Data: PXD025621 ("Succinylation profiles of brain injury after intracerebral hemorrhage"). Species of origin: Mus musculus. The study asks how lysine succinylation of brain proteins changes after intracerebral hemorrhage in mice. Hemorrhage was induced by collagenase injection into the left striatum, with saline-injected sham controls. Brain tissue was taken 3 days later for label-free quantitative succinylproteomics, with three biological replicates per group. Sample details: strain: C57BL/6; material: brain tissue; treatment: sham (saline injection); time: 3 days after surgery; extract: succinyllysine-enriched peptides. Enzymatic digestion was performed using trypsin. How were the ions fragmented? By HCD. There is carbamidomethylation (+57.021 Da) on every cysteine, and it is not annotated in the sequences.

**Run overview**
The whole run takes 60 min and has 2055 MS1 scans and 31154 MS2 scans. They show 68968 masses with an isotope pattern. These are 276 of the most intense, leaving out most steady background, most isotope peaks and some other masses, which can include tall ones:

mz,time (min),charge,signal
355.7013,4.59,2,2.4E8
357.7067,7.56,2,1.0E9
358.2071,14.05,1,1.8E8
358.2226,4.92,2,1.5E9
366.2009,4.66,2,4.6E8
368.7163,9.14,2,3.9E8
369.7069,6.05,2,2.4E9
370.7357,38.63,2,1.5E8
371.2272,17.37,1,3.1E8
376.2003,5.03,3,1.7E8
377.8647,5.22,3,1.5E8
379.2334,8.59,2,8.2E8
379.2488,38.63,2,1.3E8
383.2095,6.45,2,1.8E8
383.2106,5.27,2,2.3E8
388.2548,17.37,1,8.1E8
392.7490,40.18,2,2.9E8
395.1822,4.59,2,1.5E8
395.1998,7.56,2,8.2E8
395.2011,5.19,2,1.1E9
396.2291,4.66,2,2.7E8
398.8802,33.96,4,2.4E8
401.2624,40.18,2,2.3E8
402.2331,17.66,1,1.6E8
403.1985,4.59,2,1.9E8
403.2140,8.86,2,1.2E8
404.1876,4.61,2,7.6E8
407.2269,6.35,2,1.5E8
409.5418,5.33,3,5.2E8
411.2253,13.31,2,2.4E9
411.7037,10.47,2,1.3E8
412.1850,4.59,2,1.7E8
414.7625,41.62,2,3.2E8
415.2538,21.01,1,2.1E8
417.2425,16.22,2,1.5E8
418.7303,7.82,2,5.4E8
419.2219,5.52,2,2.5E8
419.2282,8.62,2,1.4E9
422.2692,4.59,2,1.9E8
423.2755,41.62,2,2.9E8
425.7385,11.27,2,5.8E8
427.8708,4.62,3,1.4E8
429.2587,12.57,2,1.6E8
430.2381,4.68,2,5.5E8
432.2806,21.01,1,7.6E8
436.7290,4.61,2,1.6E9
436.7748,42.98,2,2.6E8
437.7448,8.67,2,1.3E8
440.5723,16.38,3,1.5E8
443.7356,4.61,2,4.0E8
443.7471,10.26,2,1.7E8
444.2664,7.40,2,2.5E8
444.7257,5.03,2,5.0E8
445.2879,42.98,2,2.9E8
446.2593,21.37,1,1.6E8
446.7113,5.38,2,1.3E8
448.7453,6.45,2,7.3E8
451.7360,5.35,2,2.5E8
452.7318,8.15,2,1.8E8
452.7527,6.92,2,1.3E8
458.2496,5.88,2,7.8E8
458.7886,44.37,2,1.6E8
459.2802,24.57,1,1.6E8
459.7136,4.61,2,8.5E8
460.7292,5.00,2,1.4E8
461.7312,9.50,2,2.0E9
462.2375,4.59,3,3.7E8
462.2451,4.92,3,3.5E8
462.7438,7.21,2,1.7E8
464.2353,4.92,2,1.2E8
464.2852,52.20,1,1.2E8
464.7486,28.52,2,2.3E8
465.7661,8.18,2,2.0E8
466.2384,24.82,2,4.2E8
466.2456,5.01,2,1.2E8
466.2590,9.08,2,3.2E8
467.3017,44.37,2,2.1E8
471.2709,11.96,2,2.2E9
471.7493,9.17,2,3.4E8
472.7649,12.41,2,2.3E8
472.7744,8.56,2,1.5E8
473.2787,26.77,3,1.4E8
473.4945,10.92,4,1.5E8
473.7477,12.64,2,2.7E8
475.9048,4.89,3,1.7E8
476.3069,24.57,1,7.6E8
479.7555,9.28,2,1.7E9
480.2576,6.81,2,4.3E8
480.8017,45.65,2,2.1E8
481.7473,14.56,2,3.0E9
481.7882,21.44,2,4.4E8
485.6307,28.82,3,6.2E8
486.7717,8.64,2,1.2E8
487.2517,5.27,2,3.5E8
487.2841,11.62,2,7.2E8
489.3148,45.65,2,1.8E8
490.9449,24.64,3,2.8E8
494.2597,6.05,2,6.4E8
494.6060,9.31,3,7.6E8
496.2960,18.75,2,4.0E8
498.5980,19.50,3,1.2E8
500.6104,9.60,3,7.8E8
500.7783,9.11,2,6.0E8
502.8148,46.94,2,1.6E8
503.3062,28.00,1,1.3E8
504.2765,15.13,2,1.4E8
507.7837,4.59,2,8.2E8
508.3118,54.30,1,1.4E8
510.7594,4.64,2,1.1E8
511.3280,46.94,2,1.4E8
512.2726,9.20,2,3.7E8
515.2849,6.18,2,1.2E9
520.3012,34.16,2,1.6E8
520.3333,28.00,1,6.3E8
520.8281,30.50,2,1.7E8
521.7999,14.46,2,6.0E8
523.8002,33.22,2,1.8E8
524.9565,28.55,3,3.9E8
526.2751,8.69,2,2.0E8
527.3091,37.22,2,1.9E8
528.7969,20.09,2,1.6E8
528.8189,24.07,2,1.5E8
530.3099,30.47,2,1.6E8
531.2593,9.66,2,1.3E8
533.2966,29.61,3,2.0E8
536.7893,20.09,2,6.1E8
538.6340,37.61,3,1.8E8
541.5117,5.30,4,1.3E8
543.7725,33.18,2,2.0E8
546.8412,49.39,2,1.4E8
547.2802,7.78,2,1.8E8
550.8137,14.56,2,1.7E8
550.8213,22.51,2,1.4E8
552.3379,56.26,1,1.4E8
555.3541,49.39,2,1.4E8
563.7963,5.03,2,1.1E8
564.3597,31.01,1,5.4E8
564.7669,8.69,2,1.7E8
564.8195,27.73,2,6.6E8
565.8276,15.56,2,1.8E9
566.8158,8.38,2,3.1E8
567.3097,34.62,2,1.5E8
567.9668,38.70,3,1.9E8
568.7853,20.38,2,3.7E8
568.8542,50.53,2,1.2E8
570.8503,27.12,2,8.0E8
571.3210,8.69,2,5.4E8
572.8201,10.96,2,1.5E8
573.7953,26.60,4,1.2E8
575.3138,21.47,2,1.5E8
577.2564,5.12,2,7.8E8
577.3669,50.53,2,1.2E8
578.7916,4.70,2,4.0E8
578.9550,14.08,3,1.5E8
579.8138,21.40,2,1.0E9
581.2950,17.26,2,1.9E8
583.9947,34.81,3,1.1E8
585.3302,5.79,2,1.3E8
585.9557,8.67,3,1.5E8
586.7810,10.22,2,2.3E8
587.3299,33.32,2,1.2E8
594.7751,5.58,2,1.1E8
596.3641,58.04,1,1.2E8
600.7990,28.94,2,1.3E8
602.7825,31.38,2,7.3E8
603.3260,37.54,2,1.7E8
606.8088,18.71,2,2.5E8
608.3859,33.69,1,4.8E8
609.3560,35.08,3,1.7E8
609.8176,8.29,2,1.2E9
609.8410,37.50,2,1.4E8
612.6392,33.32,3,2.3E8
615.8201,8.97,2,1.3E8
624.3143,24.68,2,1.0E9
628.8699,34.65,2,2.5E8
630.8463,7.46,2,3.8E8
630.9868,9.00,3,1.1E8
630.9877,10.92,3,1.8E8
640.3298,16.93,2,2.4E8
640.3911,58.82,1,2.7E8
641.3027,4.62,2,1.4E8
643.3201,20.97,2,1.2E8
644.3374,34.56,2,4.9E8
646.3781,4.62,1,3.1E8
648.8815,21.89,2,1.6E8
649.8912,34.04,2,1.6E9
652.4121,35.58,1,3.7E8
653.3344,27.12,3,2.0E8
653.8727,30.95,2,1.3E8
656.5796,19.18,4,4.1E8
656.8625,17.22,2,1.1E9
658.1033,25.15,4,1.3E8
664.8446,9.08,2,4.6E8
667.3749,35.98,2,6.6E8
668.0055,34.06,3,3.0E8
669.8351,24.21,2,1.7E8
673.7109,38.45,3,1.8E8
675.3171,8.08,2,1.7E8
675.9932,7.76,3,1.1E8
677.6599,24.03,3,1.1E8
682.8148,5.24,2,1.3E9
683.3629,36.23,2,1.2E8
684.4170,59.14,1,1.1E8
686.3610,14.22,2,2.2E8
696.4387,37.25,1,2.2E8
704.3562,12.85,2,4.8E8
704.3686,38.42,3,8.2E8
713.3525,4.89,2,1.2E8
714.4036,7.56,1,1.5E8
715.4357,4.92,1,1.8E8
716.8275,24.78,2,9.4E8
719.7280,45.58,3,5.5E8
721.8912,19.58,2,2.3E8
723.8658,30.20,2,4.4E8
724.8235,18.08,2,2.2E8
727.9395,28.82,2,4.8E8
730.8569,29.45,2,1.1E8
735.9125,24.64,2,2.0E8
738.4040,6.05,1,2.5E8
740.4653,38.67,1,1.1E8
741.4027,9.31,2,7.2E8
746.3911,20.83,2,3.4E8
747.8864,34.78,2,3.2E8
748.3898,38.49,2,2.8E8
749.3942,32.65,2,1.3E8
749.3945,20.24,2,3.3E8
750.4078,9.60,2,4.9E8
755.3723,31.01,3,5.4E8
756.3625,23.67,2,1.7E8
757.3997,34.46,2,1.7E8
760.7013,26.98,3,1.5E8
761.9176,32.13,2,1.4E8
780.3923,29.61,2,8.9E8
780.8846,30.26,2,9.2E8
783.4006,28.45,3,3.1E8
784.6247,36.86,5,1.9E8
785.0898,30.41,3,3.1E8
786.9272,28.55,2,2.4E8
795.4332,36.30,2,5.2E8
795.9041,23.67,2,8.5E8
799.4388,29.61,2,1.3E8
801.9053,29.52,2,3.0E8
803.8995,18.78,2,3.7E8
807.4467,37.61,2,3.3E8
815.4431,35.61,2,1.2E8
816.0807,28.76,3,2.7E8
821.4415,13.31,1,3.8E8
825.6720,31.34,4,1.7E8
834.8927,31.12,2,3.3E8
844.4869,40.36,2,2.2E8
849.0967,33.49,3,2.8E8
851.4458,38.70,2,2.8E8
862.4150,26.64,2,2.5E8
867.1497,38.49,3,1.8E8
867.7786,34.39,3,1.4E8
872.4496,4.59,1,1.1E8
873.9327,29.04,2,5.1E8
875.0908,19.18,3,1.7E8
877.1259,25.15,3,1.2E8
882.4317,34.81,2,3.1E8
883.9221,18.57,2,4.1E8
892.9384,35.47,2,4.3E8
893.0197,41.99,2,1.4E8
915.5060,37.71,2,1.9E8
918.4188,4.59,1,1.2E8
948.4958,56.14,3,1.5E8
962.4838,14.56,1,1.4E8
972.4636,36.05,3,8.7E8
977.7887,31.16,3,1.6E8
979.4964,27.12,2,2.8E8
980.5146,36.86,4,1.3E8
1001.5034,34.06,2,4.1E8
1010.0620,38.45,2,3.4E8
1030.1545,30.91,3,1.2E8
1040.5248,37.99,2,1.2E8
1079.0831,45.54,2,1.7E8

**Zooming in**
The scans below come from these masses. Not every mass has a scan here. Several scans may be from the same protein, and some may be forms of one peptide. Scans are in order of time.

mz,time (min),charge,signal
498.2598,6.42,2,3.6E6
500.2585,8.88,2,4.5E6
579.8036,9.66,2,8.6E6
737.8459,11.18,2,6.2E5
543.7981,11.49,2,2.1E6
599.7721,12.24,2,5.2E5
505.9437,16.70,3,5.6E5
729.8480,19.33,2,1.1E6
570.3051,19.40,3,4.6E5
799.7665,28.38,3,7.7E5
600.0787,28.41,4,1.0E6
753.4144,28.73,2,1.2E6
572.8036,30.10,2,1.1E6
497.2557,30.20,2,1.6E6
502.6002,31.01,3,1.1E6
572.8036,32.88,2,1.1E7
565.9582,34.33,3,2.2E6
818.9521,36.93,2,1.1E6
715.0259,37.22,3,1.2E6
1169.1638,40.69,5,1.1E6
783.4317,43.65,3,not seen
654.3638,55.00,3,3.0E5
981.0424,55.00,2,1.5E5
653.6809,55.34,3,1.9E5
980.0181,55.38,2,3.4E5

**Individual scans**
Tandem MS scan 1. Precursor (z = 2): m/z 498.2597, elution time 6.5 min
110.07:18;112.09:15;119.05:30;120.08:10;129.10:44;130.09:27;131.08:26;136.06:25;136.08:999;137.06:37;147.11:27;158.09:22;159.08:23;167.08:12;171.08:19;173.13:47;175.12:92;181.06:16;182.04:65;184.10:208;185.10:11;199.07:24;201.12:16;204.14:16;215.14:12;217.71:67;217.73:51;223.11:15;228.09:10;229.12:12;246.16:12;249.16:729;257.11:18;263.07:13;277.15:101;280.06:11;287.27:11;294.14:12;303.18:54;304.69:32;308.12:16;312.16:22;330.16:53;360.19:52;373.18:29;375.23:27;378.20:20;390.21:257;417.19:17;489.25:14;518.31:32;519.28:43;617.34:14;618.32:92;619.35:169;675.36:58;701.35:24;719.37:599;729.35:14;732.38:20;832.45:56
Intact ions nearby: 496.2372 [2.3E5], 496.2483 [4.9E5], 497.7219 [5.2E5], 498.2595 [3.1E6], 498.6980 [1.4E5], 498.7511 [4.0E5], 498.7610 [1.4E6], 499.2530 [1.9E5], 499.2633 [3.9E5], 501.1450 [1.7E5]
Putative IDs:
#1 YITK(succ)SGAR [near certain]
Protein: Glucose-6-phosphate isomerase (Gpi, P06745)
Fragment assignments: {"immonium R-NH3": 112.09, "immonium Y": 136.08, "y1-NH3": 158.09, "y1": 175.12, "internal IT": 215.14, "y2": 246.16, "a2": 249.16, "b2": 277.15, "y3": 303.18, "internal TK(succ)-H2O": 312.16, "internal TK(succ)": 330.16, "y6^2": 360.19, "y4-NH3": 373.18, "b3": 378.20, "y4": 390.21, "internal TK(succ)S": 417.19, "p-H2O^2": 489.25, "y5": 618.32, "y6-H2O": 701.35, "y6": 719.37, "y7": 832.45}

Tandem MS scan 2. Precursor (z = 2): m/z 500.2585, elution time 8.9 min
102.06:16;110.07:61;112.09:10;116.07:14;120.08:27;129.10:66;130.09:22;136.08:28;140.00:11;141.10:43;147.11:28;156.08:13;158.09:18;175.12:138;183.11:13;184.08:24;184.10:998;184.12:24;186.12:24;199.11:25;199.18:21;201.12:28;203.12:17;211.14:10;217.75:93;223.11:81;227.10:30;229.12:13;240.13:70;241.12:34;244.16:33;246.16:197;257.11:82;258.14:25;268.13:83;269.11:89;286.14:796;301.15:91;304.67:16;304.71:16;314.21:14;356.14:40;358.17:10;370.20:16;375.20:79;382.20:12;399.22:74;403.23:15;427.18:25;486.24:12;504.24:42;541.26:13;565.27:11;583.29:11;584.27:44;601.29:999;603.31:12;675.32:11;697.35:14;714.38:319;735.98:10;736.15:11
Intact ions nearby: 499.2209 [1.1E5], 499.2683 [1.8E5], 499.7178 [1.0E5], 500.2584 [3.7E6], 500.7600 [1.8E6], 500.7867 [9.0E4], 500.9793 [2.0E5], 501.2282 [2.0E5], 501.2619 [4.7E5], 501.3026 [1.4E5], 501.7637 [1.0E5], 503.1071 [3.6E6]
Putative IDs:
#1 GK(succ)LPEEAR [near certain]
Protein: Glucose-6-phosphate isomerase (Gpi, P06745)
Fragment assignments: {"immonium E": 102.06, "immonium R-NH3": 112.09, "y1-NH3": 158.09, "y1": 175.12, "internal PE-CO": 199.11, "internal LP": 211.14, "internal PE": 227.10, "y2": 246.16, "a2": 258.14, "b2-H2O": 268.13, "b2-NH3": 269.11, "b2": 286.14, "y5^2": 301.15, "internal PEE": 356.14, "y3-NH3": 358.17, "y3": 375.20, "b3": 399.22, "internal PEEA": 427.18, "y4": 504.24, "y5-H2O": 583.29, "y5-NH3": 584.27, "y5": 601.29, "y6-NH3": 697.35, "y6": 714.38}

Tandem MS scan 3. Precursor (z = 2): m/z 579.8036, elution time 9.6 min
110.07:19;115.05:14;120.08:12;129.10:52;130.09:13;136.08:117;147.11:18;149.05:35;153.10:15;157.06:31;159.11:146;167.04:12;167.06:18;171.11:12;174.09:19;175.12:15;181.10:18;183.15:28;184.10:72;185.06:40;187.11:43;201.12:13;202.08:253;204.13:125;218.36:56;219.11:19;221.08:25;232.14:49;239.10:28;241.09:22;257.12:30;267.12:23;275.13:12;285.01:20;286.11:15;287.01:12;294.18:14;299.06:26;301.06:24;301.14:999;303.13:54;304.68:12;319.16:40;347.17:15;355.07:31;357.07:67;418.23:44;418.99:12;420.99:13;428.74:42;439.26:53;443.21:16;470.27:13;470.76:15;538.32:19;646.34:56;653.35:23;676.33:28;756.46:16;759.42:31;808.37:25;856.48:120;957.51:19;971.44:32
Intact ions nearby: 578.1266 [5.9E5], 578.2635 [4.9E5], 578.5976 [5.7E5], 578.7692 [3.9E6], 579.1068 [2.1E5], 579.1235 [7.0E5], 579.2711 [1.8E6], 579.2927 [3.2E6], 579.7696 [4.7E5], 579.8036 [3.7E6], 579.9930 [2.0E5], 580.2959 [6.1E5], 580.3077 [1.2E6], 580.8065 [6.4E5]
Putative IDs:
#1 SNTPIK(succ)VDGK [near certain]
Protein: Glucose-6-phosphate isomerase (Gpi, P06745)
Fragment assignments: {"y1-H2O": 129.10, "y1-NH3": 130.09, "y1": 147.11, "a2": 174.09, "b2-NH3": 185.06, "y2-NH3": 187.11, "b2": 202.08, "y2": 204.13, "a3": 275.13, "b3-NH3": 286.11, "b3": 303.13, "y3": 319.16, "y4": 418.23, "y7^2": 428.74, "internal PIK(succ)": 439.26, "internal PIK(succ)V": 538.32, "y5": 646.34, "internal PIK(succ)VD": 653.35, "y6": 759.42, "y7": 856.48}

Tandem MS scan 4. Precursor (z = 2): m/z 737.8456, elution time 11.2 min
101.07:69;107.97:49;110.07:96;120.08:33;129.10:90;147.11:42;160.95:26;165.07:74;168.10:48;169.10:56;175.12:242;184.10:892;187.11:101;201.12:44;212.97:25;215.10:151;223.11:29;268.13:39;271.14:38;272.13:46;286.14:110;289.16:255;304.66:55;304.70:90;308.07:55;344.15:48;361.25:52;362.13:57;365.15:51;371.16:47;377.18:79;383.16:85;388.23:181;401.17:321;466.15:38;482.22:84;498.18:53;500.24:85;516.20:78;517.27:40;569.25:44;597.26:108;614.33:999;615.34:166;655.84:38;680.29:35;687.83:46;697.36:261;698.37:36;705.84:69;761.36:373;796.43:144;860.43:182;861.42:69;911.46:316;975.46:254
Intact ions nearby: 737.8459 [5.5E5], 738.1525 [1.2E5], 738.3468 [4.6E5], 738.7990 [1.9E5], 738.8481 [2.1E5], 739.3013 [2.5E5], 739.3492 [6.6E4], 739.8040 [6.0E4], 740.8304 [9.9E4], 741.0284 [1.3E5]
Putative IDs:
#1 VDGK(succ)DVM(ox)PEVNR [near certain]
Protein: Glucose-6-phosphate isomerase (Gpi, P06745)
Fragment assignments: {"y1": 175.12, "a2": 187.11, "b2": 215.10, "internal GK(succ)": 286.14, "y2": 289.16, "internal K(succ)D": 344.15, "y3": 388.23, "internal DGK(succ)": 401.17, "b4-H2O": 482.22, "b4": 500.24, "internal DGK(succ)D": 516.20, "y4": 517.27, "b5-H2O": 597.26, "y5": 614.33, "y6-CH4SO": 697.36, "p-CH4SO^2": 705.84, "y6": 761.36, "y7-CH4SO": 796.43, "y7": 860.43, "y8-CH4SO": 911.46, "y8": 975.46}

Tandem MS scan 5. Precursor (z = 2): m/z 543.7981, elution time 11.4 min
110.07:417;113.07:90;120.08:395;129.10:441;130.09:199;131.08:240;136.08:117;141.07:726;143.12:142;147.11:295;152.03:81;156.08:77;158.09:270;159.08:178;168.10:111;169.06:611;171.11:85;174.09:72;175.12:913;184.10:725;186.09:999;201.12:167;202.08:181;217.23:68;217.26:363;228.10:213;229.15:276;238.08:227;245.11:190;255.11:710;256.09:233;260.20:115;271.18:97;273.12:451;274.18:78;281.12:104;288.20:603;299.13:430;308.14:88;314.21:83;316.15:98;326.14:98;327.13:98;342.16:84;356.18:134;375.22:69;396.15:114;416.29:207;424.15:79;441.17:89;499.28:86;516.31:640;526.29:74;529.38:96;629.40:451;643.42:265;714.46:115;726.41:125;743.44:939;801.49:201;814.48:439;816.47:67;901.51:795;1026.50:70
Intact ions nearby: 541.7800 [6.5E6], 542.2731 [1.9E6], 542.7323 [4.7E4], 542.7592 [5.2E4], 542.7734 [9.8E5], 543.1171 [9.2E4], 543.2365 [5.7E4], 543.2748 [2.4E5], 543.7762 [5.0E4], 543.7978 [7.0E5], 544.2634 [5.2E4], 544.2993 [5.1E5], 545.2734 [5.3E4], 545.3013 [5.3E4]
Putative IDs:
#1 ANSANLK(succ)LR [near certain]
Protein: Glucose-6-phosphate isomerase (Gpi, P06745)
Fragment assignments: {"internal SA-CO": 131.08, "internal SA-H2O": 141.07, "a2": 158.09, "internal SA": 159.08, "b2-NH3": 169.06, "internal NS-CO": 174.09, "y1": 175.12, "b2": 186.09, "internal NS": 202.08, "b3-H2O": 255.11, "b3-NH3": 256.09, "y2-NH3": 271.18, "b3": 273.12, "y2": 288.20, "b4-H2O": 326.14, "b4-NH3": 327.13, "b5-NH3": 441.17, "y3": 516.31, "y4": 629.40, "y5-NH3": 726.41, "y5": 743.44, "y6": 814.48, "y7": 901.51}

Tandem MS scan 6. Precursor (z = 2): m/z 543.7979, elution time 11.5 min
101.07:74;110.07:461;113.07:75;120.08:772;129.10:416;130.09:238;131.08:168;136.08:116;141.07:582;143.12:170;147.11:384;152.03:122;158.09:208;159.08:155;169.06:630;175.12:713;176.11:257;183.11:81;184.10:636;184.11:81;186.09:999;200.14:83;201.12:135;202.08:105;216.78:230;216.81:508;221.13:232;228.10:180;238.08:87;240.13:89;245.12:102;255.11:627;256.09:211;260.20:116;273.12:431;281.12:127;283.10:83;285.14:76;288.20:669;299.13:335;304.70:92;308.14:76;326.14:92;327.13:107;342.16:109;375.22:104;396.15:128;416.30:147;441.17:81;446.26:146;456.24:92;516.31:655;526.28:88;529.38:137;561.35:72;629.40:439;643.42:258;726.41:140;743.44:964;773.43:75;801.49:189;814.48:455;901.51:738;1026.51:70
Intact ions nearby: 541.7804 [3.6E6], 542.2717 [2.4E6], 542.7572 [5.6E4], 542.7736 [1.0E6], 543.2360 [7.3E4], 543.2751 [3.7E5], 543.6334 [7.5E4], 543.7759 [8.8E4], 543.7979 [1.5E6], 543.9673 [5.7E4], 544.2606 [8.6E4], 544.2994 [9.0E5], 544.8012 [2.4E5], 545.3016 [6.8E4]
The same precursor as scan 5 and at about the same time. The peaks in common include that scan's b3, y1, y2, y3, y4, y5, y6 and y7.
Putative IDs:
#1 ANSANLK(succ)LR [near certain]
Protein: Glucose-6-phosphate isomerase (Gpi, P06745)
Fragment assignments: {"internal SA-CO": 131.08, "internal SA-H2O": 141.07, "a2": 158.09, "internal SA": 159.08, "b2-NH3": 169.06, "y1": 175.12, "b2": 186.09, "internal NS": 202.08, "b3-H2O": 255.11, "b3-NH3": 256.09, "b3": 273.12, "y2": 288.20, "b4-H2O": 326.14, "b4-NH3": 327.13, "b5-NH3": 441.17, "y3": 516.31, "y4": 629.40, "y5-NH3": 726.41, "y5": 743.44, "y6": 814.48, "y7": 901.51}

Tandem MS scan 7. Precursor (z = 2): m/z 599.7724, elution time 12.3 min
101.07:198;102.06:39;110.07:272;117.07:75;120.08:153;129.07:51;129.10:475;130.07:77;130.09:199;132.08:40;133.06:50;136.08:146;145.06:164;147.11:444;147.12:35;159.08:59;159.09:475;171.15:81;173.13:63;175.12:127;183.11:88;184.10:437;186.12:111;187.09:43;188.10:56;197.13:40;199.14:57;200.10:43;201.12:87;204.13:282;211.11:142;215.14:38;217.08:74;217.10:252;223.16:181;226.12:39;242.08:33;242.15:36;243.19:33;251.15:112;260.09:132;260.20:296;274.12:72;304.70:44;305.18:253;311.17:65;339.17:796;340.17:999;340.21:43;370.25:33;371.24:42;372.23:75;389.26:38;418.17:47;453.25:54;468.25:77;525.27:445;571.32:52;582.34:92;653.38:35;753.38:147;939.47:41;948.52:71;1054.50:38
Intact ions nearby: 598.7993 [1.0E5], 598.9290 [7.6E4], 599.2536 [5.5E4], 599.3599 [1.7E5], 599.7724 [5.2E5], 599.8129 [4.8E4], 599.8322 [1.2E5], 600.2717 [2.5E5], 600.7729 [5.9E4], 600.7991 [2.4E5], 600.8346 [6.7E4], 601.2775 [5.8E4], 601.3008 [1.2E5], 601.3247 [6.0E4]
Putative IDs:
#1 SGDWK(succ)GYTGK [near certain]
Protein: Glucose-6-phosphate isomerase (Gpi, P06745)
Fragment assignments: {"a2": 117.07, "y1-H2O": 129.10, "y1-NH3": 130.09, "immonium Y": 136.08, "b2": 145.06, "y1": 147.11, "immonium W": 159.09, "y2-H2O": 186.12, "y2": 204.13, "b3-H2O": 242.08, "b3": 260.09, "y3": 305.18, "y4": 468.25, "y5": 525.27, "y6": 753.38, "y7": 939.47, "y8": 1054.50}

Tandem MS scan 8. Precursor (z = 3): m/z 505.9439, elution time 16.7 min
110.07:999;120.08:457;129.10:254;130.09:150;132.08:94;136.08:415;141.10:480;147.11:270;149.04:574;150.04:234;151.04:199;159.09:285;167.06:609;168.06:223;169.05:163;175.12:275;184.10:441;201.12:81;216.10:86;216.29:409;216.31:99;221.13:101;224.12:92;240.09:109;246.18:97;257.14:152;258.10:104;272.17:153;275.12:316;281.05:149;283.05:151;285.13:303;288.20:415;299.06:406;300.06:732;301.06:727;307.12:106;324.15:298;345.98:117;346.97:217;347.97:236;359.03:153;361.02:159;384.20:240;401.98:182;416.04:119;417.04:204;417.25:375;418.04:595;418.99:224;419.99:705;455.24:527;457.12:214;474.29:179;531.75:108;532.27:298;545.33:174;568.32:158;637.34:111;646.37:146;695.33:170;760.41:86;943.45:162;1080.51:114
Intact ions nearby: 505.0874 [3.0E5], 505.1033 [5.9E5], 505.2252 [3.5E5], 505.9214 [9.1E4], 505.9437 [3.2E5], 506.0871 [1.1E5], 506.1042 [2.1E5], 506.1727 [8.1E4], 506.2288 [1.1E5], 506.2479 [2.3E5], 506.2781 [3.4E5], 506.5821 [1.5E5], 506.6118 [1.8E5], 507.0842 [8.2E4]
Putative IDs:
#1 HFVALSTNTAK(succ)VK [near certain]
Protein: Glucose-6-phosphate isomerase (Gpi, P06745)
Fragment assignments: {"immonium H": 110.07, "immonium F": 120.08, "y1-H2O": 129.10, "y1-NH3": 130.09, "y1": 147.11, "y2": 246.18, "a2": 257.14, "b2": 285.13, "b3": 384.20, "b4": 455.24, "y3": 474.29, "y4": 545.33, "b5": 568.32, "b6-H2O": 637.34, "y5": 646.37, "y6": 760.41}

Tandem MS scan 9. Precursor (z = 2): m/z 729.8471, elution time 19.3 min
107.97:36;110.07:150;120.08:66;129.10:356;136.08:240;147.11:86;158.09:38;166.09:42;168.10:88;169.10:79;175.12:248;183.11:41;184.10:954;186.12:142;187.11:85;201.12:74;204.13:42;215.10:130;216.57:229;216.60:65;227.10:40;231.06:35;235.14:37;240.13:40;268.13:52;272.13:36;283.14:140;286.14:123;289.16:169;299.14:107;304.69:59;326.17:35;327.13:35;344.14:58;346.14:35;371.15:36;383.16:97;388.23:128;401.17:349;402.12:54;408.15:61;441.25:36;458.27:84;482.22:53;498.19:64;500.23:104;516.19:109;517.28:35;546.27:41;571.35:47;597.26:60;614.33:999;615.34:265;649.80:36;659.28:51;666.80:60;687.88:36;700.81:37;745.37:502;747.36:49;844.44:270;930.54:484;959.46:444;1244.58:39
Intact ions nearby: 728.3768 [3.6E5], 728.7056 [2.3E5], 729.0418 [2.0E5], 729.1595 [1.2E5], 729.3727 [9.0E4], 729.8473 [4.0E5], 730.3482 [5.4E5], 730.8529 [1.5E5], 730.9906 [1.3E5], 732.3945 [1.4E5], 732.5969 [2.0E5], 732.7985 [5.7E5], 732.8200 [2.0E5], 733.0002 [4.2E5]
Relative to scan 4, the neutral mass is about 16.00 Da lighter. The peaks in common include that scan's b2, b4, y1, y3, y4 and y5. Shifted by that mass: that scan's y6 to 745.37, y7 to 844.44, y8 to 959.46.
Putative IDs:
#1 VDGK(succ)DVMPEVNR [near certain]
Protein: Glucose-6-phosphate isomerase (Gpi, P06745)
Fragment assignments: {"y1-NH3": 158.09, "y1": 175.12, "a2": 187.11, "b2": 215.10, "y2-NH3": 272.13, "internal PEV": 326.17, "internal DVM": 346.14, "y3": 388.23, "internal DGK(succ)": 401.17, "b4-H2O": 482.22, "b4": 500.23, "internal DGK(succ)D": 516.19, "y4": 517.28, "y5": 614.33, "y6": 745.37, "y7": 844.44, "y8": 959.46}
Looks chimeric with: DDNGKPYVLPSVR/2 at m/z 730.38, with b2 231.06, b4 402.12, y4 458.27, y5 571.35, y8 930.54

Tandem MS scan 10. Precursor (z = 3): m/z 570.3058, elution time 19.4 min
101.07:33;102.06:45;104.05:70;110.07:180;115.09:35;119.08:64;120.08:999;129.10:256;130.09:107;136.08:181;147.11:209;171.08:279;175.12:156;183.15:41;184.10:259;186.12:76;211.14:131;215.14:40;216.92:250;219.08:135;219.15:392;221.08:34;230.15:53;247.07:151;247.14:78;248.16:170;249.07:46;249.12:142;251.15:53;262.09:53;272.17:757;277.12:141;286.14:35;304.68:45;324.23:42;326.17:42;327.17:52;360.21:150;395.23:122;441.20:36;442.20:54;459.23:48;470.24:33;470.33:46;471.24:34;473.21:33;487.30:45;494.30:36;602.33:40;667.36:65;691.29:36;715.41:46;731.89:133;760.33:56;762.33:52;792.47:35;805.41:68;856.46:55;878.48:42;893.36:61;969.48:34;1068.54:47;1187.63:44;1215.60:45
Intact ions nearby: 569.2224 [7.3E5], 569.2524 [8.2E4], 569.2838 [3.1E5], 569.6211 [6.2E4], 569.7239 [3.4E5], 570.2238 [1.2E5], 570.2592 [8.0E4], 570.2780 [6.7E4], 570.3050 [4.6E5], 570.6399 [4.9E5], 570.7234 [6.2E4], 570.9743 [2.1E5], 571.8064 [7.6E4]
Putative IDs:
#1 VFEGNRPTNSIVFTK [very likely]
Protein: Glucose-6-phosphate isomerase (Gpi, P06745)
Fragment assignments: {"immonium E": 102.06, "immonium F": 120.08, "y1-H2O": 129.10, "y1-NH3": 130.09, "y1": 147.11, "a2": 219.15, "y2-H2O": 230.15, "b2": 247.14, "y2": 248.16, "y3": 395.23, "y4": 494.30, "y12^2": 667.36, "y13^2": 731.89, "y14^2": 805.41, "b11": 1215.60}

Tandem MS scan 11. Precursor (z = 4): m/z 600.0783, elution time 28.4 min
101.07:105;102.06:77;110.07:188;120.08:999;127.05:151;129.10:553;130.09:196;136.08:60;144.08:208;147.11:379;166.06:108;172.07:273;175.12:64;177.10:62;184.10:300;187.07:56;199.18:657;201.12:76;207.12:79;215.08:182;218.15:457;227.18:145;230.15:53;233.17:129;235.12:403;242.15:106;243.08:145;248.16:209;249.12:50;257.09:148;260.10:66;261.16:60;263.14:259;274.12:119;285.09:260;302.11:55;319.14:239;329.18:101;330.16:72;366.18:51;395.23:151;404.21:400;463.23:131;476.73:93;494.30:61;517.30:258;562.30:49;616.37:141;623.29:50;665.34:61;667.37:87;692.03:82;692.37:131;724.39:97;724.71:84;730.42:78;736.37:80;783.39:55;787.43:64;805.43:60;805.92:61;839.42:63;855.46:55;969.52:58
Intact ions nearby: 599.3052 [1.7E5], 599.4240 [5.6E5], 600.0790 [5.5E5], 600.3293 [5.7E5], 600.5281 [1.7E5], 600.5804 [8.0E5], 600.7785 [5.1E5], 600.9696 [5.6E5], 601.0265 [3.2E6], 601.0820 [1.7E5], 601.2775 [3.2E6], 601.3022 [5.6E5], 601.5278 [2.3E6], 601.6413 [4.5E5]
Compared with scan 10, the neutral mass is about 688.39 Da heavier. Recurring here: that scan's y1, y2, y3, y4, y12^2 and y14^2.
Putative IDs:
#1 LLPHK(succ)VFEGNRPTNSIVFTK [very likely]
Protein: Glucose-6-phosphate isomerase (Gpi, P06745)
Fragment assignments: {"immonium E": 102.06, "immonium H": 110.07, "immonium F": 120.08, "y1-H2O": 129.10, "y1-NH3": 130.09, "y1": 147.11, "a2": 199.18, "b2": 227.18, "y2-H2O": 230.15, "y2": 248.16, "y3": 395.23, "internal PHK(succ)": 463.23, "y4": 494.30, "internal PHK(succ)V": 562.30, "y12^2": 667.37, "y17^3": 692.03, "y17^3+i": 692.37, "y18^3": 724.39, "y14^2": 805.43}

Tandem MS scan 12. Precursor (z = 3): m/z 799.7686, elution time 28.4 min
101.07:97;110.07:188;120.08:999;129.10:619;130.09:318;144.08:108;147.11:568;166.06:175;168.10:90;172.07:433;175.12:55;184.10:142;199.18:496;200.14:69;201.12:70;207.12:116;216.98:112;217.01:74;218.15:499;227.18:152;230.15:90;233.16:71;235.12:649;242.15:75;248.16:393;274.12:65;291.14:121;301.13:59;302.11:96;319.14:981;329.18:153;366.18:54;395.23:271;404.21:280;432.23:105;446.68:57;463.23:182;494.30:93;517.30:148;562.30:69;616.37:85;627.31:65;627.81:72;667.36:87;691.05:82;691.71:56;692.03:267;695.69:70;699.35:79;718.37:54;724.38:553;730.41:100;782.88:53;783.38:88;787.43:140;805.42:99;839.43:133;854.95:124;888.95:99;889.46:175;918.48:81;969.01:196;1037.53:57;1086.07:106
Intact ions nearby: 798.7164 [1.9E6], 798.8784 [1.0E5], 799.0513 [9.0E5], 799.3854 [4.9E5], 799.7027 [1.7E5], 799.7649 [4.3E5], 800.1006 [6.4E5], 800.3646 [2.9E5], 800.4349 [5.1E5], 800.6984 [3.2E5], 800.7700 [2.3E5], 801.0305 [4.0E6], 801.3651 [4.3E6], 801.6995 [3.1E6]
The same neutral mass as scan 11, at another charge and at about the same time. Recurring here: that scan's y1, y2, y3, y4, y12^2, y14^2, y17^3 and y18^3.
Putative IDs:
#1 LLPHK(succ)VFEGNRPTNSIVFTK [near certain]
Protein: Glucose-6-phosphate isomerase (Gpi, P06745)
Fragment assignments: {"immonium H": 110.07, "immonium F": 120.08, "y1-H2O": 129.10, "y1-NH3": 130.09, "y1": 147.11, "a2": 199.18, "b2": 227.18, "y2-H2O": 230.15, "y2": 248.16, "y3": 395.23, "internal PHK(succ)": 463.23, "y4": 494.30, "internal PHK(succ)V": 562.30, "y12^2": 667.36, "y17^3": 692.03, "y18^3": 724.38, "y14^2": 805.42, "y15^2": 854.95, "y16^2": 969.01, "y18^2": 1086.07}

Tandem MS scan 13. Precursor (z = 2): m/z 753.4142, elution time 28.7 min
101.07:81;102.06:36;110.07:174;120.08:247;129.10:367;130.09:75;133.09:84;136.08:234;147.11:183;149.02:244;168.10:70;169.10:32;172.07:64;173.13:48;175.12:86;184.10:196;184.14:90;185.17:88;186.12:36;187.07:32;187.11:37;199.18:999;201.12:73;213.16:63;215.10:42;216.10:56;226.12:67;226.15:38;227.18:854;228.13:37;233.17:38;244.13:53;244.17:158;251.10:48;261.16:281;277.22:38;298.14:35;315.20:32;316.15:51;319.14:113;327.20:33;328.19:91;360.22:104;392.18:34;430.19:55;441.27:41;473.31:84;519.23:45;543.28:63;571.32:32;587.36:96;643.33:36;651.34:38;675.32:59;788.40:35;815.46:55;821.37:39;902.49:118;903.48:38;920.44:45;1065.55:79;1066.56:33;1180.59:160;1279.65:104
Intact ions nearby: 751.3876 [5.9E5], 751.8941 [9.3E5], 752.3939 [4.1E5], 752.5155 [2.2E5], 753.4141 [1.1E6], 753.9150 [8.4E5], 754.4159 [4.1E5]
Putative IDs:
#1 ILVDYSK(succ)NLVNK [very likely]
Protein: Glucose-6-phosphate isomerase (Gpi, P06745)
Fragment assignments: {"y1-H2O": 129.10, "y1-NH3": 130.09, "immonium Y": 136.08, "y1": 147.11, "internal LV-CO": 185.17, "internal VD-CO": 187.11, "a2": 199.18, "internal LV": 213.16, "internal VD": 215.10, "b2": 227.18, "internal NL": 228.13, "y2-NH3": 244.13, "internal YS": 251.10, "y2": 261.16, "internal SK(succ)-H2O": 298.14, "internal SK(succ)": 316.15, "internal NLV": 327.20, "internal LVD": 328.19, "y3": 360.22, "internal SK(succ)N": 430.19, "b4": 441.27, "y4": 473.31, "internal SK(succ)NL": 543.28, "y5": 587.36, "y6": 815.46, "y7": 902.49, "y8": 1065.55, "y9": 1180.59, "y10": 1279.65}

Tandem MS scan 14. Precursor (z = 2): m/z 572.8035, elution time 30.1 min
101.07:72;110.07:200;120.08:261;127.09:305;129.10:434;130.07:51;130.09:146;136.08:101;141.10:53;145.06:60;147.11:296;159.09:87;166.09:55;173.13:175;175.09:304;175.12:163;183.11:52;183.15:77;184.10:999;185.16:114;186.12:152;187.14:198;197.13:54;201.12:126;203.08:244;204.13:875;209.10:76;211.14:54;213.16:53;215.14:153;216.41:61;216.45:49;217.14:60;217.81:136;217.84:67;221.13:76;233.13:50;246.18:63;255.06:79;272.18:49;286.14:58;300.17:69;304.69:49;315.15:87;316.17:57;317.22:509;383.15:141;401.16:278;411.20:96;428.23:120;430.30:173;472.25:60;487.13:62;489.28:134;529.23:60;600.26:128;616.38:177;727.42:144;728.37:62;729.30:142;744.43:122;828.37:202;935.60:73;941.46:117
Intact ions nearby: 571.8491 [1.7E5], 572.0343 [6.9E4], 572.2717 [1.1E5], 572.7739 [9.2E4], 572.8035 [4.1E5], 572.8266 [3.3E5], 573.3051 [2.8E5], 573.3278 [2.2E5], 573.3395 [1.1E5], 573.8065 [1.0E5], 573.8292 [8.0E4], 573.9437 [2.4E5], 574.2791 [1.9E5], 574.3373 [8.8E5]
Putative IDs:
#1 K(succ)GGADWLGLK [near certain]
Protein: Fas-binding factor 1 (Fbf1, A2A870)
Fragment assignments: {"y1-H2O": 129.10, "y1-NH3": 130.09, "y1": 147.11, "immonium W": 159.09, "a1": 201.12, "b2": 286.14, "y3": 317.22, "y4": 430.30, "b5": 529.23, "y5": 616.38}

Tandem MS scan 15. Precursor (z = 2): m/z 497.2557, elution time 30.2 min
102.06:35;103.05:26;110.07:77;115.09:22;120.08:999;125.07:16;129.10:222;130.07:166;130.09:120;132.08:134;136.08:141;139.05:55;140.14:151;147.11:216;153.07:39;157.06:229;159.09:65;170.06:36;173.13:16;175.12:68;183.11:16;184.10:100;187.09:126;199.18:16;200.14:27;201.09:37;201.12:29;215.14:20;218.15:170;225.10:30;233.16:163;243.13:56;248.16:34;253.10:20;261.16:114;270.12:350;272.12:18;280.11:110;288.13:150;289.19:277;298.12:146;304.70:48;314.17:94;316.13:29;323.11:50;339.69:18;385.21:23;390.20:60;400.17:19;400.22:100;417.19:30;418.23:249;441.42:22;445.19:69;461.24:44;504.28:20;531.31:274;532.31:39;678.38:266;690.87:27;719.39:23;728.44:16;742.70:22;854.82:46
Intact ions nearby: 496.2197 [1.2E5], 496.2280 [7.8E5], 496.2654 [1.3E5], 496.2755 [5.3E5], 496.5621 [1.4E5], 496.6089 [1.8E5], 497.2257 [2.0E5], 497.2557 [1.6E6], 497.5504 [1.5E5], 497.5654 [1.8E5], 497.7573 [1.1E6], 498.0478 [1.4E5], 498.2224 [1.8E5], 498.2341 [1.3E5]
Putative IDs:
#1 EWFLEAAK [very likely]
Protein: Glucose-6-phosphate isomerase (Gpi, P06745)
Fragment assignments: {"a1": 102.06, "immonium F": 120.08, "y1-H2O": 129.10, "y1-NH3": 130.09, "y1": 147.11, "immonium W": 159.09, "y2-H2O": 200.14, "internal EA": 201.09, "y2-NH3": 201.12, "internal LE-CO": 215.14, "y2": 218.15, "internal FL-CO": 233.16, "internal LE": 243.13, "internal FL": 261.16, "internal EAA": 272.12, "a2": 288.13, "y3": 289.19, "b2-H2O": 298.12, "internal LEA": 314.17, "b2": 316.13, "y6^2": 339.69, "internal LEAA": 385.21, "internal FLE": 390.20, "y4-H2O": 400.22, "y4": 418.23, "b3-H2O": 445.19, "internal FLEA": 461.24, "y5": 531.31, "y6": 678.38}

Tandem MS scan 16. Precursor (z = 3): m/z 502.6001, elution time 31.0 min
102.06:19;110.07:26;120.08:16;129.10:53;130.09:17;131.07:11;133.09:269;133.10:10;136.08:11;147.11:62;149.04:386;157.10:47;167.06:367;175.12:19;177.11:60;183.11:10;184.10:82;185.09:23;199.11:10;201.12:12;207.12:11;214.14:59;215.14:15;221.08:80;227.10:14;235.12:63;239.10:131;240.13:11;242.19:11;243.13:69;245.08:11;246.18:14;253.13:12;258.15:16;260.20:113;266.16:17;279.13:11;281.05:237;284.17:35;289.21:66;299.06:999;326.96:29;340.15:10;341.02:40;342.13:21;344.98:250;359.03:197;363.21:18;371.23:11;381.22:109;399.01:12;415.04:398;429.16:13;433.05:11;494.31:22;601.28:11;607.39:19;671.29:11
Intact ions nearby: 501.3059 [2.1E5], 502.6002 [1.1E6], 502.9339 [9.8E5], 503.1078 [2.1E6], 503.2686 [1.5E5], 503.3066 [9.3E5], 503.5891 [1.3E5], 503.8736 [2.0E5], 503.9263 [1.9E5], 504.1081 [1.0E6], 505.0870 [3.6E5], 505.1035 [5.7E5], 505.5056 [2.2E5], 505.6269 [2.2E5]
Putative IDs:
#1 SPEDLEK(succ)LLPHK [very likely]
Protein: Glucose-6-phosphate isomerase (Gpi, P06745)
Fragment assignments: {"immonium E": 102.06, "immonium H": 110.07, "y1-H2O": 129.10, "y1-NH3": 130.09, "y1": 147.11, "a2": 157.10, "b2": 185.09, "y2-H2O": 266.16, "y2": 284.17, "y3-H2O": 363.21, "y3": 381.22, "b4": 429.16, "y4": 494.31, "y5": 607.39, "b6": 671.29}

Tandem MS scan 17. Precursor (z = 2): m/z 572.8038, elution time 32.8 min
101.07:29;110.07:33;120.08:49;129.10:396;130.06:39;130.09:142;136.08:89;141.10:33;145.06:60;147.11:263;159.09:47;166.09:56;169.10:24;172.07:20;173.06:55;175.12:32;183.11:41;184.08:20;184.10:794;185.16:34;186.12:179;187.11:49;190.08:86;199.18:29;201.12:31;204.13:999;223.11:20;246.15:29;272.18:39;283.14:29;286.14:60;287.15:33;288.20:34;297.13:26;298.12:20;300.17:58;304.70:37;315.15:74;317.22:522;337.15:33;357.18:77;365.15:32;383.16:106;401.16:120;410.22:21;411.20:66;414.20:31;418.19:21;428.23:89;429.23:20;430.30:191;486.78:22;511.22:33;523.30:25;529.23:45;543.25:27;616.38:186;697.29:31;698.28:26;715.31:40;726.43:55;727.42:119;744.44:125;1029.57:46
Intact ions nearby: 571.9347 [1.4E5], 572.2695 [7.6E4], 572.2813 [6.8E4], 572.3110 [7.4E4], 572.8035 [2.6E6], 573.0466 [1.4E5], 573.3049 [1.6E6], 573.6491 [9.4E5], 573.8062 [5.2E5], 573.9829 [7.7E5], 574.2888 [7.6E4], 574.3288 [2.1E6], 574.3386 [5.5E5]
The same precursor as scan 14, but 3 min later. Recurring here: that scan's b2, b5, y1, y3, y4 and y5.
Putative IDs:
#1 K(succ)GGADWLGLK [very likely]
Protein: Fas-binding factor 1 (Fbf1, A2A870)
Fragment assignments: {"y1-H2O": 129.10, "y1-NH3": 130.09, "y1": 147.11, "immonium W": 159.09, "a1": 201.12, "b2": 286.14, "y3": 317.22, "b4": 414.20, "y4": 430.30, "b5-H2O": 511.22, "b5": 529.23, "y5": 616.38, "b6-H2O": 697.29, "b6-NH3": 698.28, "b6": 715.31}

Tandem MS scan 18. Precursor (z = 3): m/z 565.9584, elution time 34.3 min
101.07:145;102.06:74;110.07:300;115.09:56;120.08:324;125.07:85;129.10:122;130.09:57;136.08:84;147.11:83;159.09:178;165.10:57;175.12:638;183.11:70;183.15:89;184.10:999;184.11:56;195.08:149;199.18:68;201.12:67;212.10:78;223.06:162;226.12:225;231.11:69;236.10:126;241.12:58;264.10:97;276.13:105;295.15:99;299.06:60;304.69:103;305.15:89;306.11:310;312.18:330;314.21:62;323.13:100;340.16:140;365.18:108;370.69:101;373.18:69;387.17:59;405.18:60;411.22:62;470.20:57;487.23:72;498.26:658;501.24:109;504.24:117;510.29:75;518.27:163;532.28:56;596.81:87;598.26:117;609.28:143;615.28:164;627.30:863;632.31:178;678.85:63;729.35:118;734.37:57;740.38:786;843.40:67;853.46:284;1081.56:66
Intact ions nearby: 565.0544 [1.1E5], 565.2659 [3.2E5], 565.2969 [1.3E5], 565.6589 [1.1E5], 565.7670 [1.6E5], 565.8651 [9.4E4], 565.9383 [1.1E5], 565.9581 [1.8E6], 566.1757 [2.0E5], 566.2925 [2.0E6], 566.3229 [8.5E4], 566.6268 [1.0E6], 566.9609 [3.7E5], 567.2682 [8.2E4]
Putative IDs:
#1 NPQFQK(succ)LLEWHR [near certain]
Protein: Glucose-6-phosphate isomerase (Gpi, P06745)
Fragment assignments: {"immonium Q": 101.07, "immonium E": 102.06, "immonium H": 110.07, "immonium F": 120.08, "immonium W": 159.09, "y1": 175.12, "b2-NH3": 195.08, "b2": 212.10, "internal PQ": 226.12, "y3-NH3^2": 241.12, "internal QF": 276.13, "y2-NH3": 295.15, "y4-H2O^2": 305.15, "y2": 312.18, "b3-NH3": 323.13, "b3": 340.16, "y5^2": 370.69, "internal PQF": 373.18, "b4-NH3": 470.20, "b4": 487.23, "y3": 498.26, "internal PQFQ": 501.24, "internal FQK(succ)": 504.24, "y7-H2O^2": 532.28, "y8-NH3^2": 596.81, "b5-NH3": 598.26, "y4-H2O": 609.28, "b5": 615.28, "y4": 627.30, "y9^2": 678.85, "internal PQFQK(succ)": 729.35, "y10-NH3^2": 734.37, "y5": 740.38, "b6": 843.40, "y6": 853.46}

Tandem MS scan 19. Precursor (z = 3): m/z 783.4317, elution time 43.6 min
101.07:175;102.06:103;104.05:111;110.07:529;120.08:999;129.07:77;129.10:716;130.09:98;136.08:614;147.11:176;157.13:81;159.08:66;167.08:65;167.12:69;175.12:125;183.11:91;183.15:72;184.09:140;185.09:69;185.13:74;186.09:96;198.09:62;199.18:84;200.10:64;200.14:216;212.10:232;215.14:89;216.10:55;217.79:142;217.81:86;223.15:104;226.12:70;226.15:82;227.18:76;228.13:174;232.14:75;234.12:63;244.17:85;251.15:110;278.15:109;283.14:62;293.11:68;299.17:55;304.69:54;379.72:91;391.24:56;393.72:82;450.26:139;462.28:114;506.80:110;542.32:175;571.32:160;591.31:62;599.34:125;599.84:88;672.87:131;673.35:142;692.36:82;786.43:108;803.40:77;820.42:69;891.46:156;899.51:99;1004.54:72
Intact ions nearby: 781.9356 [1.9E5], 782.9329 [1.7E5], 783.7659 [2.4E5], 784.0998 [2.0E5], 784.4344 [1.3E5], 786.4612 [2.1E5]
Putative IDs:
#1 GLHHK(succ)ILLANFLAQTEALMK [near certain]
Protein: Glucose-6-phosphate isomerase (Gpi, P06745)
Fragment assignments: {"immonium Q": 101.07, "immonium E": 102.06, "immonium M": 104.05, "immonium H": 110.07, "immonium F": 120.08, "y1-H2O": 129.10, "y1-NH3": 130.09, "y1": 147.11, "internal LA-CO": 157.13, "internal LA": 185.13, "internal AN": 186.09, "internal IL-CO": 199.18, "internal AQ": 200.10, "internal LH-CO": 223.15, "internal IL": 227.18, "internal LH": 251.15, "y2": 278.15, "internal LAN": 299.17, "y3": 391.24, "b6^2": 393.72, "b7^2": 450.26, "y4": 462.28, "b8^2": 506.80, "b9^2": 542.32, "y5": 591.31, "b10^2": 599.34, "b11^2": 672.87, "y6": 692.36, "b6": 786.43, "y7-NH3": 803.40, "y7": 820.42, "y8": 891.46, "b7": 899.51, "y9": 1004.54}

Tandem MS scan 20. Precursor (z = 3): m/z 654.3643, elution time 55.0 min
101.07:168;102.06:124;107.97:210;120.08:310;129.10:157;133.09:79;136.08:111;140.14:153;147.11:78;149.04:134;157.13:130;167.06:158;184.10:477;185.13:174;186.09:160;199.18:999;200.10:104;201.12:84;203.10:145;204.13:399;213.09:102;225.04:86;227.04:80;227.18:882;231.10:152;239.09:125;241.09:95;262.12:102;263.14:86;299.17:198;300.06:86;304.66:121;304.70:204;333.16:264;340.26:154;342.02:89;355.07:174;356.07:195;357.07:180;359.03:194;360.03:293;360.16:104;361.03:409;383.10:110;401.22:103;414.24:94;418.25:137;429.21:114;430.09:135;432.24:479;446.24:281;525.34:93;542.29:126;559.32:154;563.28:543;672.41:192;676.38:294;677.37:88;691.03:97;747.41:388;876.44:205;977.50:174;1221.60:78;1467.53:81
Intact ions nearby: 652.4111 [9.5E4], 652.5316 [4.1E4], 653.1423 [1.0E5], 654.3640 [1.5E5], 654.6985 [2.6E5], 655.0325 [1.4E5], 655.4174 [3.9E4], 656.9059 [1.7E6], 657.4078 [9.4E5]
Putative IDs:
#1 ILLANFLAQTEALMK(succ)GK [near certain]
Protein: Glucose-6-phosphate isomerase (Gpi, P06745)
Fragment assignments: {"immonium Q": 101.07, "immonium E": 102.06, "immonium F": 120.08, "y1-H2O": 129.10, "y1": 147.11, "internal LA-CO": 157.13, "internal LA": 185.13, "internal AN": 186.09, "a2": 199.18, "internal AQ": 200.10, "internal TE-CO": 203.10, "y2": 204.13, "internal TE-H2O": 213.09, "b2": 227.18, "internal TE": 231.10, "internal NF": 262.12, "internal LAN": 299.17, "internal ANF": 333.16, "b3": 340.26, "internal MK(succ)": 360.16, "y3-H2O": 414.24, "y3": 432.24, "internal LANF": 446.24, "b5": 525.34, "y4": 563.28, "b6": 672.41, "y6": 747.41, "y7": 876.44, "y8": 977.50}

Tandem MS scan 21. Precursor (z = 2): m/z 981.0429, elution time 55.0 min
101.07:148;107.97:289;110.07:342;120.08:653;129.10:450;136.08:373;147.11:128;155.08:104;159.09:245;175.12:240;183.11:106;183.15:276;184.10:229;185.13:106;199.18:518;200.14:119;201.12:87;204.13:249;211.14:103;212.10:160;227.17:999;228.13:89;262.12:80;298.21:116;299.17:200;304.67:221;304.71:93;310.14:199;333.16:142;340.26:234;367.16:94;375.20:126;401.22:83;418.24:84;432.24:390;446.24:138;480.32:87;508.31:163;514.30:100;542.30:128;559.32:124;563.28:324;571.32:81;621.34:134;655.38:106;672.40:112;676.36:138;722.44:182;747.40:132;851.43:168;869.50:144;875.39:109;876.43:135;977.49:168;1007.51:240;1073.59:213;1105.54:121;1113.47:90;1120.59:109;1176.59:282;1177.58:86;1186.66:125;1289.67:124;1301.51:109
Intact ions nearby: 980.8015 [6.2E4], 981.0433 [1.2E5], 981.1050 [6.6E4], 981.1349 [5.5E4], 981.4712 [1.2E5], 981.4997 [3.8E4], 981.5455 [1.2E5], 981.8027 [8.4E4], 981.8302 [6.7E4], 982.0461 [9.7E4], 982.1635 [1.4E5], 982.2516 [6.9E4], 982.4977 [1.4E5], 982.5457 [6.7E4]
The same neutral mass as scan 20, in a different charge state and at about the same time. The peaks in common include scan 20's b3, b6, y1, y2, y3, y4, y6 and y8.
Putative IDs:
#1 ILLANFLAQTEALMK(succ)GK [near certain]
Protein: Glucose-6-phosphate isomerase (Gpi, P06745)
Fragment assignments: {"immonium Q": 101.07, "immonium F": 120.08, "y1-H2O": 129.10, "y1": 147.11, "a2": 199.18, "y2": 204.13, "b2": 227.17, "internal LLA": 298.21, "internal LAN": 299.17, "internal ANF": 333.16, "b3": 340.26, "internal NFL": 375.20, "y3": 432.24, "internal LANF": 446.24, "b5-NH3": 508.31, "y4": 563.28, "b6-NH3": 655.38, "b6": 672.40, "y5": 676.36, "y6": 747.40, "y8": 977.49, "y10": 1176.59, "y11": 1289.67}

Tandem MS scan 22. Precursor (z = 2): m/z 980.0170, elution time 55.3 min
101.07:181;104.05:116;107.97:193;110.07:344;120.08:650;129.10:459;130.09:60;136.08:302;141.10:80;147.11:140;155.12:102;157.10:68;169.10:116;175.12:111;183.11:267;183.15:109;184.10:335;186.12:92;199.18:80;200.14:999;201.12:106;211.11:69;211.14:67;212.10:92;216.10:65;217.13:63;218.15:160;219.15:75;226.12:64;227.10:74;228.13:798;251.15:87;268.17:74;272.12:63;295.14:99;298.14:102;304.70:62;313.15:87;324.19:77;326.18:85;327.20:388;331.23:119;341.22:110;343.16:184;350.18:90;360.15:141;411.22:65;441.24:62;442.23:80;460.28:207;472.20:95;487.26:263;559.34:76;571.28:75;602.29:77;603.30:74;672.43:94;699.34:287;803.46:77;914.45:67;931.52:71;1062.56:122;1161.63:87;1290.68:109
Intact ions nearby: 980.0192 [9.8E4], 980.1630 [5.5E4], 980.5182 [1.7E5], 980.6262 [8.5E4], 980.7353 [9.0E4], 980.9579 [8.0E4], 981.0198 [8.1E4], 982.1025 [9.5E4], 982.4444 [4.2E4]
Putative IDs:
#1 NLVNK(succ)EVMQMLVELAK [near certain]
Protein: Glucose-6-phosphate isomerase (Gpi, P06745)
Fragment assignments: {"immonium Q": 101.07, "immonium M": 104.05, "y1-H2O": 129.10, "y1-NH3": 130.09, "y1": 147.11, "a2": 200.14, "y2-NH3": 201.12, "b2-NH3": 211.11, "y2": 218.15, "b2": 228.13, "b3": 327.20, "y3": 331.23, "b4": 441.24, "internal VNK(succ)": 442.23, "y4": 460.28, "internal NK(succ)E": 472.20, "y5": 559.34, "y6": 672.43, "y8": 931.52, "y9": 1062.56, "y10": 1161.63, "y11": 1290.68}

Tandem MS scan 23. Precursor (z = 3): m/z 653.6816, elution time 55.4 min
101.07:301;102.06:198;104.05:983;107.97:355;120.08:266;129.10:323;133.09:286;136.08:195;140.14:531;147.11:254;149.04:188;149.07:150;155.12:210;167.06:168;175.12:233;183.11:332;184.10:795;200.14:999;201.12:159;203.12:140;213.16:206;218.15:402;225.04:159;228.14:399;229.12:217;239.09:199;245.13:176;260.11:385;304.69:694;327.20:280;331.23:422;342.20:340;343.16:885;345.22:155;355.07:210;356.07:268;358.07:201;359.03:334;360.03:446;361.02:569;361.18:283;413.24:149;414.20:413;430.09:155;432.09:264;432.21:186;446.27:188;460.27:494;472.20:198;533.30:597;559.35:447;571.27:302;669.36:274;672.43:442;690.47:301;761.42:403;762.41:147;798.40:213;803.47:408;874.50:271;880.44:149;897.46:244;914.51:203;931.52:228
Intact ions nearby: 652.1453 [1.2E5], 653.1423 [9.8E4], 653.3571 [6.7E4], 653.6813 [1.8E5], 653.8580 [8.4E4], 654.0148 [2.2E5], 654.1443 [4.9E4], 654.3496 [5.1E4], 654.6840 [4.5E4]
The same neutral mass as scan 22, in a different charge state and at about the same time. Shared peaks include scan 22's b3, y1, y2, y3, y4, y5, y6 and y8.
Putative IDs:
#1 NLVNK(succ)EVMQMLVELAK [near certain]
Protein: Glucose-6-phosphate isomerase (Gpi, P06745)
Fragment assignments: {"immonium Q": 101.07, "immonium E": 102.06, "immonium M": 104.05, "y1-H2O": 129.10, "y1": 147.11, "a2": 200.14, "y2-NH3": 201.12, "y2": 218.15, "b2": 228.14, "b3": 327.20, "y3": 331.23, "internal LVE": 342.20, "internal VELA": 413.24, "y4": 460.27, "internal NK(succ)E": 472.20, "y5": 559.35, "internal VNK(succ)E": 571.27, "b5": 669.36, "y6": 672.43, "b6": 798.40, "y7": 803.47, "b7-NH3": 880.44, "b7": 897.46, "y8-NH3": 914.51, "y8": 931.52}

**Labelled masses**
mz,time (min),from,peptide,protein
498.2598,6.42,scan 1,YITK(succ)SGAR,Gpi
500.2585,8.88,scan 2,GK(succ)LPEEAR,Gpi
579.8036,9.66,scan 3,SNTPIK(succ)VDGK,Gpi
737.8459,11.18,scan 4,VDGK(succ)DVM(ox)PEVNR,Gpi
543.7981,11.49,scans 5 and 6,ANSANLK(succ)LR,Gpi
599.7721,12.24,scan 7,SGDWK(succ)GYTGK,Gpi
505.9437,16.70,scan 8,HFVALSTNTAK(succ)VK,Gpi
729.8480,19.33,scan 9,VDGK(succ)DVMPEVNR,Gpi
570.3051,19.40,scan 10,VFEGNRPTNSIVFTK,Gpi
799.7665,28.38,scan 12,LLPHK(succ)VFEGNRPTNSIVFTK,Gpi
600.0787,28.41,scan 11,LLPHK(succ)VFEGNRPTNSIVFTK,Gpi
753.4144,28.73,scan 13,ILVDYSK(succ)NLVNK,Gpi
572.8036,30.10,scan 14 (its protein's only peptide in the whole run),K(succ)GGADWLGLK,Fbf1 (rests on one peptide)
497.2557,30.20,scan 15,EWFLEAAK,Gpi
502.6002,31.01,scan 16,SPEDLEK(succ)LLPHK,Gpi
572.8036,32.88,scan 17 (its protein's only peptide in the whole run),K(succ)GGADWLGLK,Fbf1 (rests on one peptide)
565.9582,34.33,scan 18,NPQFQK(succ)LLEWHR,Gpi
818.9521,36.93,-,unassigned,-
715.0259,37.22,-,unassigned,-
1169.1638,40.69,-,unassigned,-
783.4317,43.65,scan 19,GLHHK(succ)ILLANFLAQTEALMK,Gpi
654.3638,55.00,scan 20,ILLANFLAQTEALMK(succ)GK,Gpi
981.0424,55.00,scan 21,ILLANFLAQTEALMK(succ)GK,Gpi
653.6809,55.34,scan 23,NLVNK(succ)EVMQMLVELAK,Gpi
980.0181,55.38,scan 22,NLVNK(succ)EVMQMLVELAK,Gpi

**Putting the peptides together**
- Scans 1, 2, 3, 4, 5, 6, 7, 8, 9, 10, 11, 12, 13, 15, 16, 18, 19, 20, 21, 22 and 23: 16 peptides of Glucose-6-phosphate isomerase (Gpi, P06745). These scans cover residues 7-27, 51-73, 107-124, 138-147, 227-234, 242-254, 363-370, 419-446 and 455-481 of its 558 residues.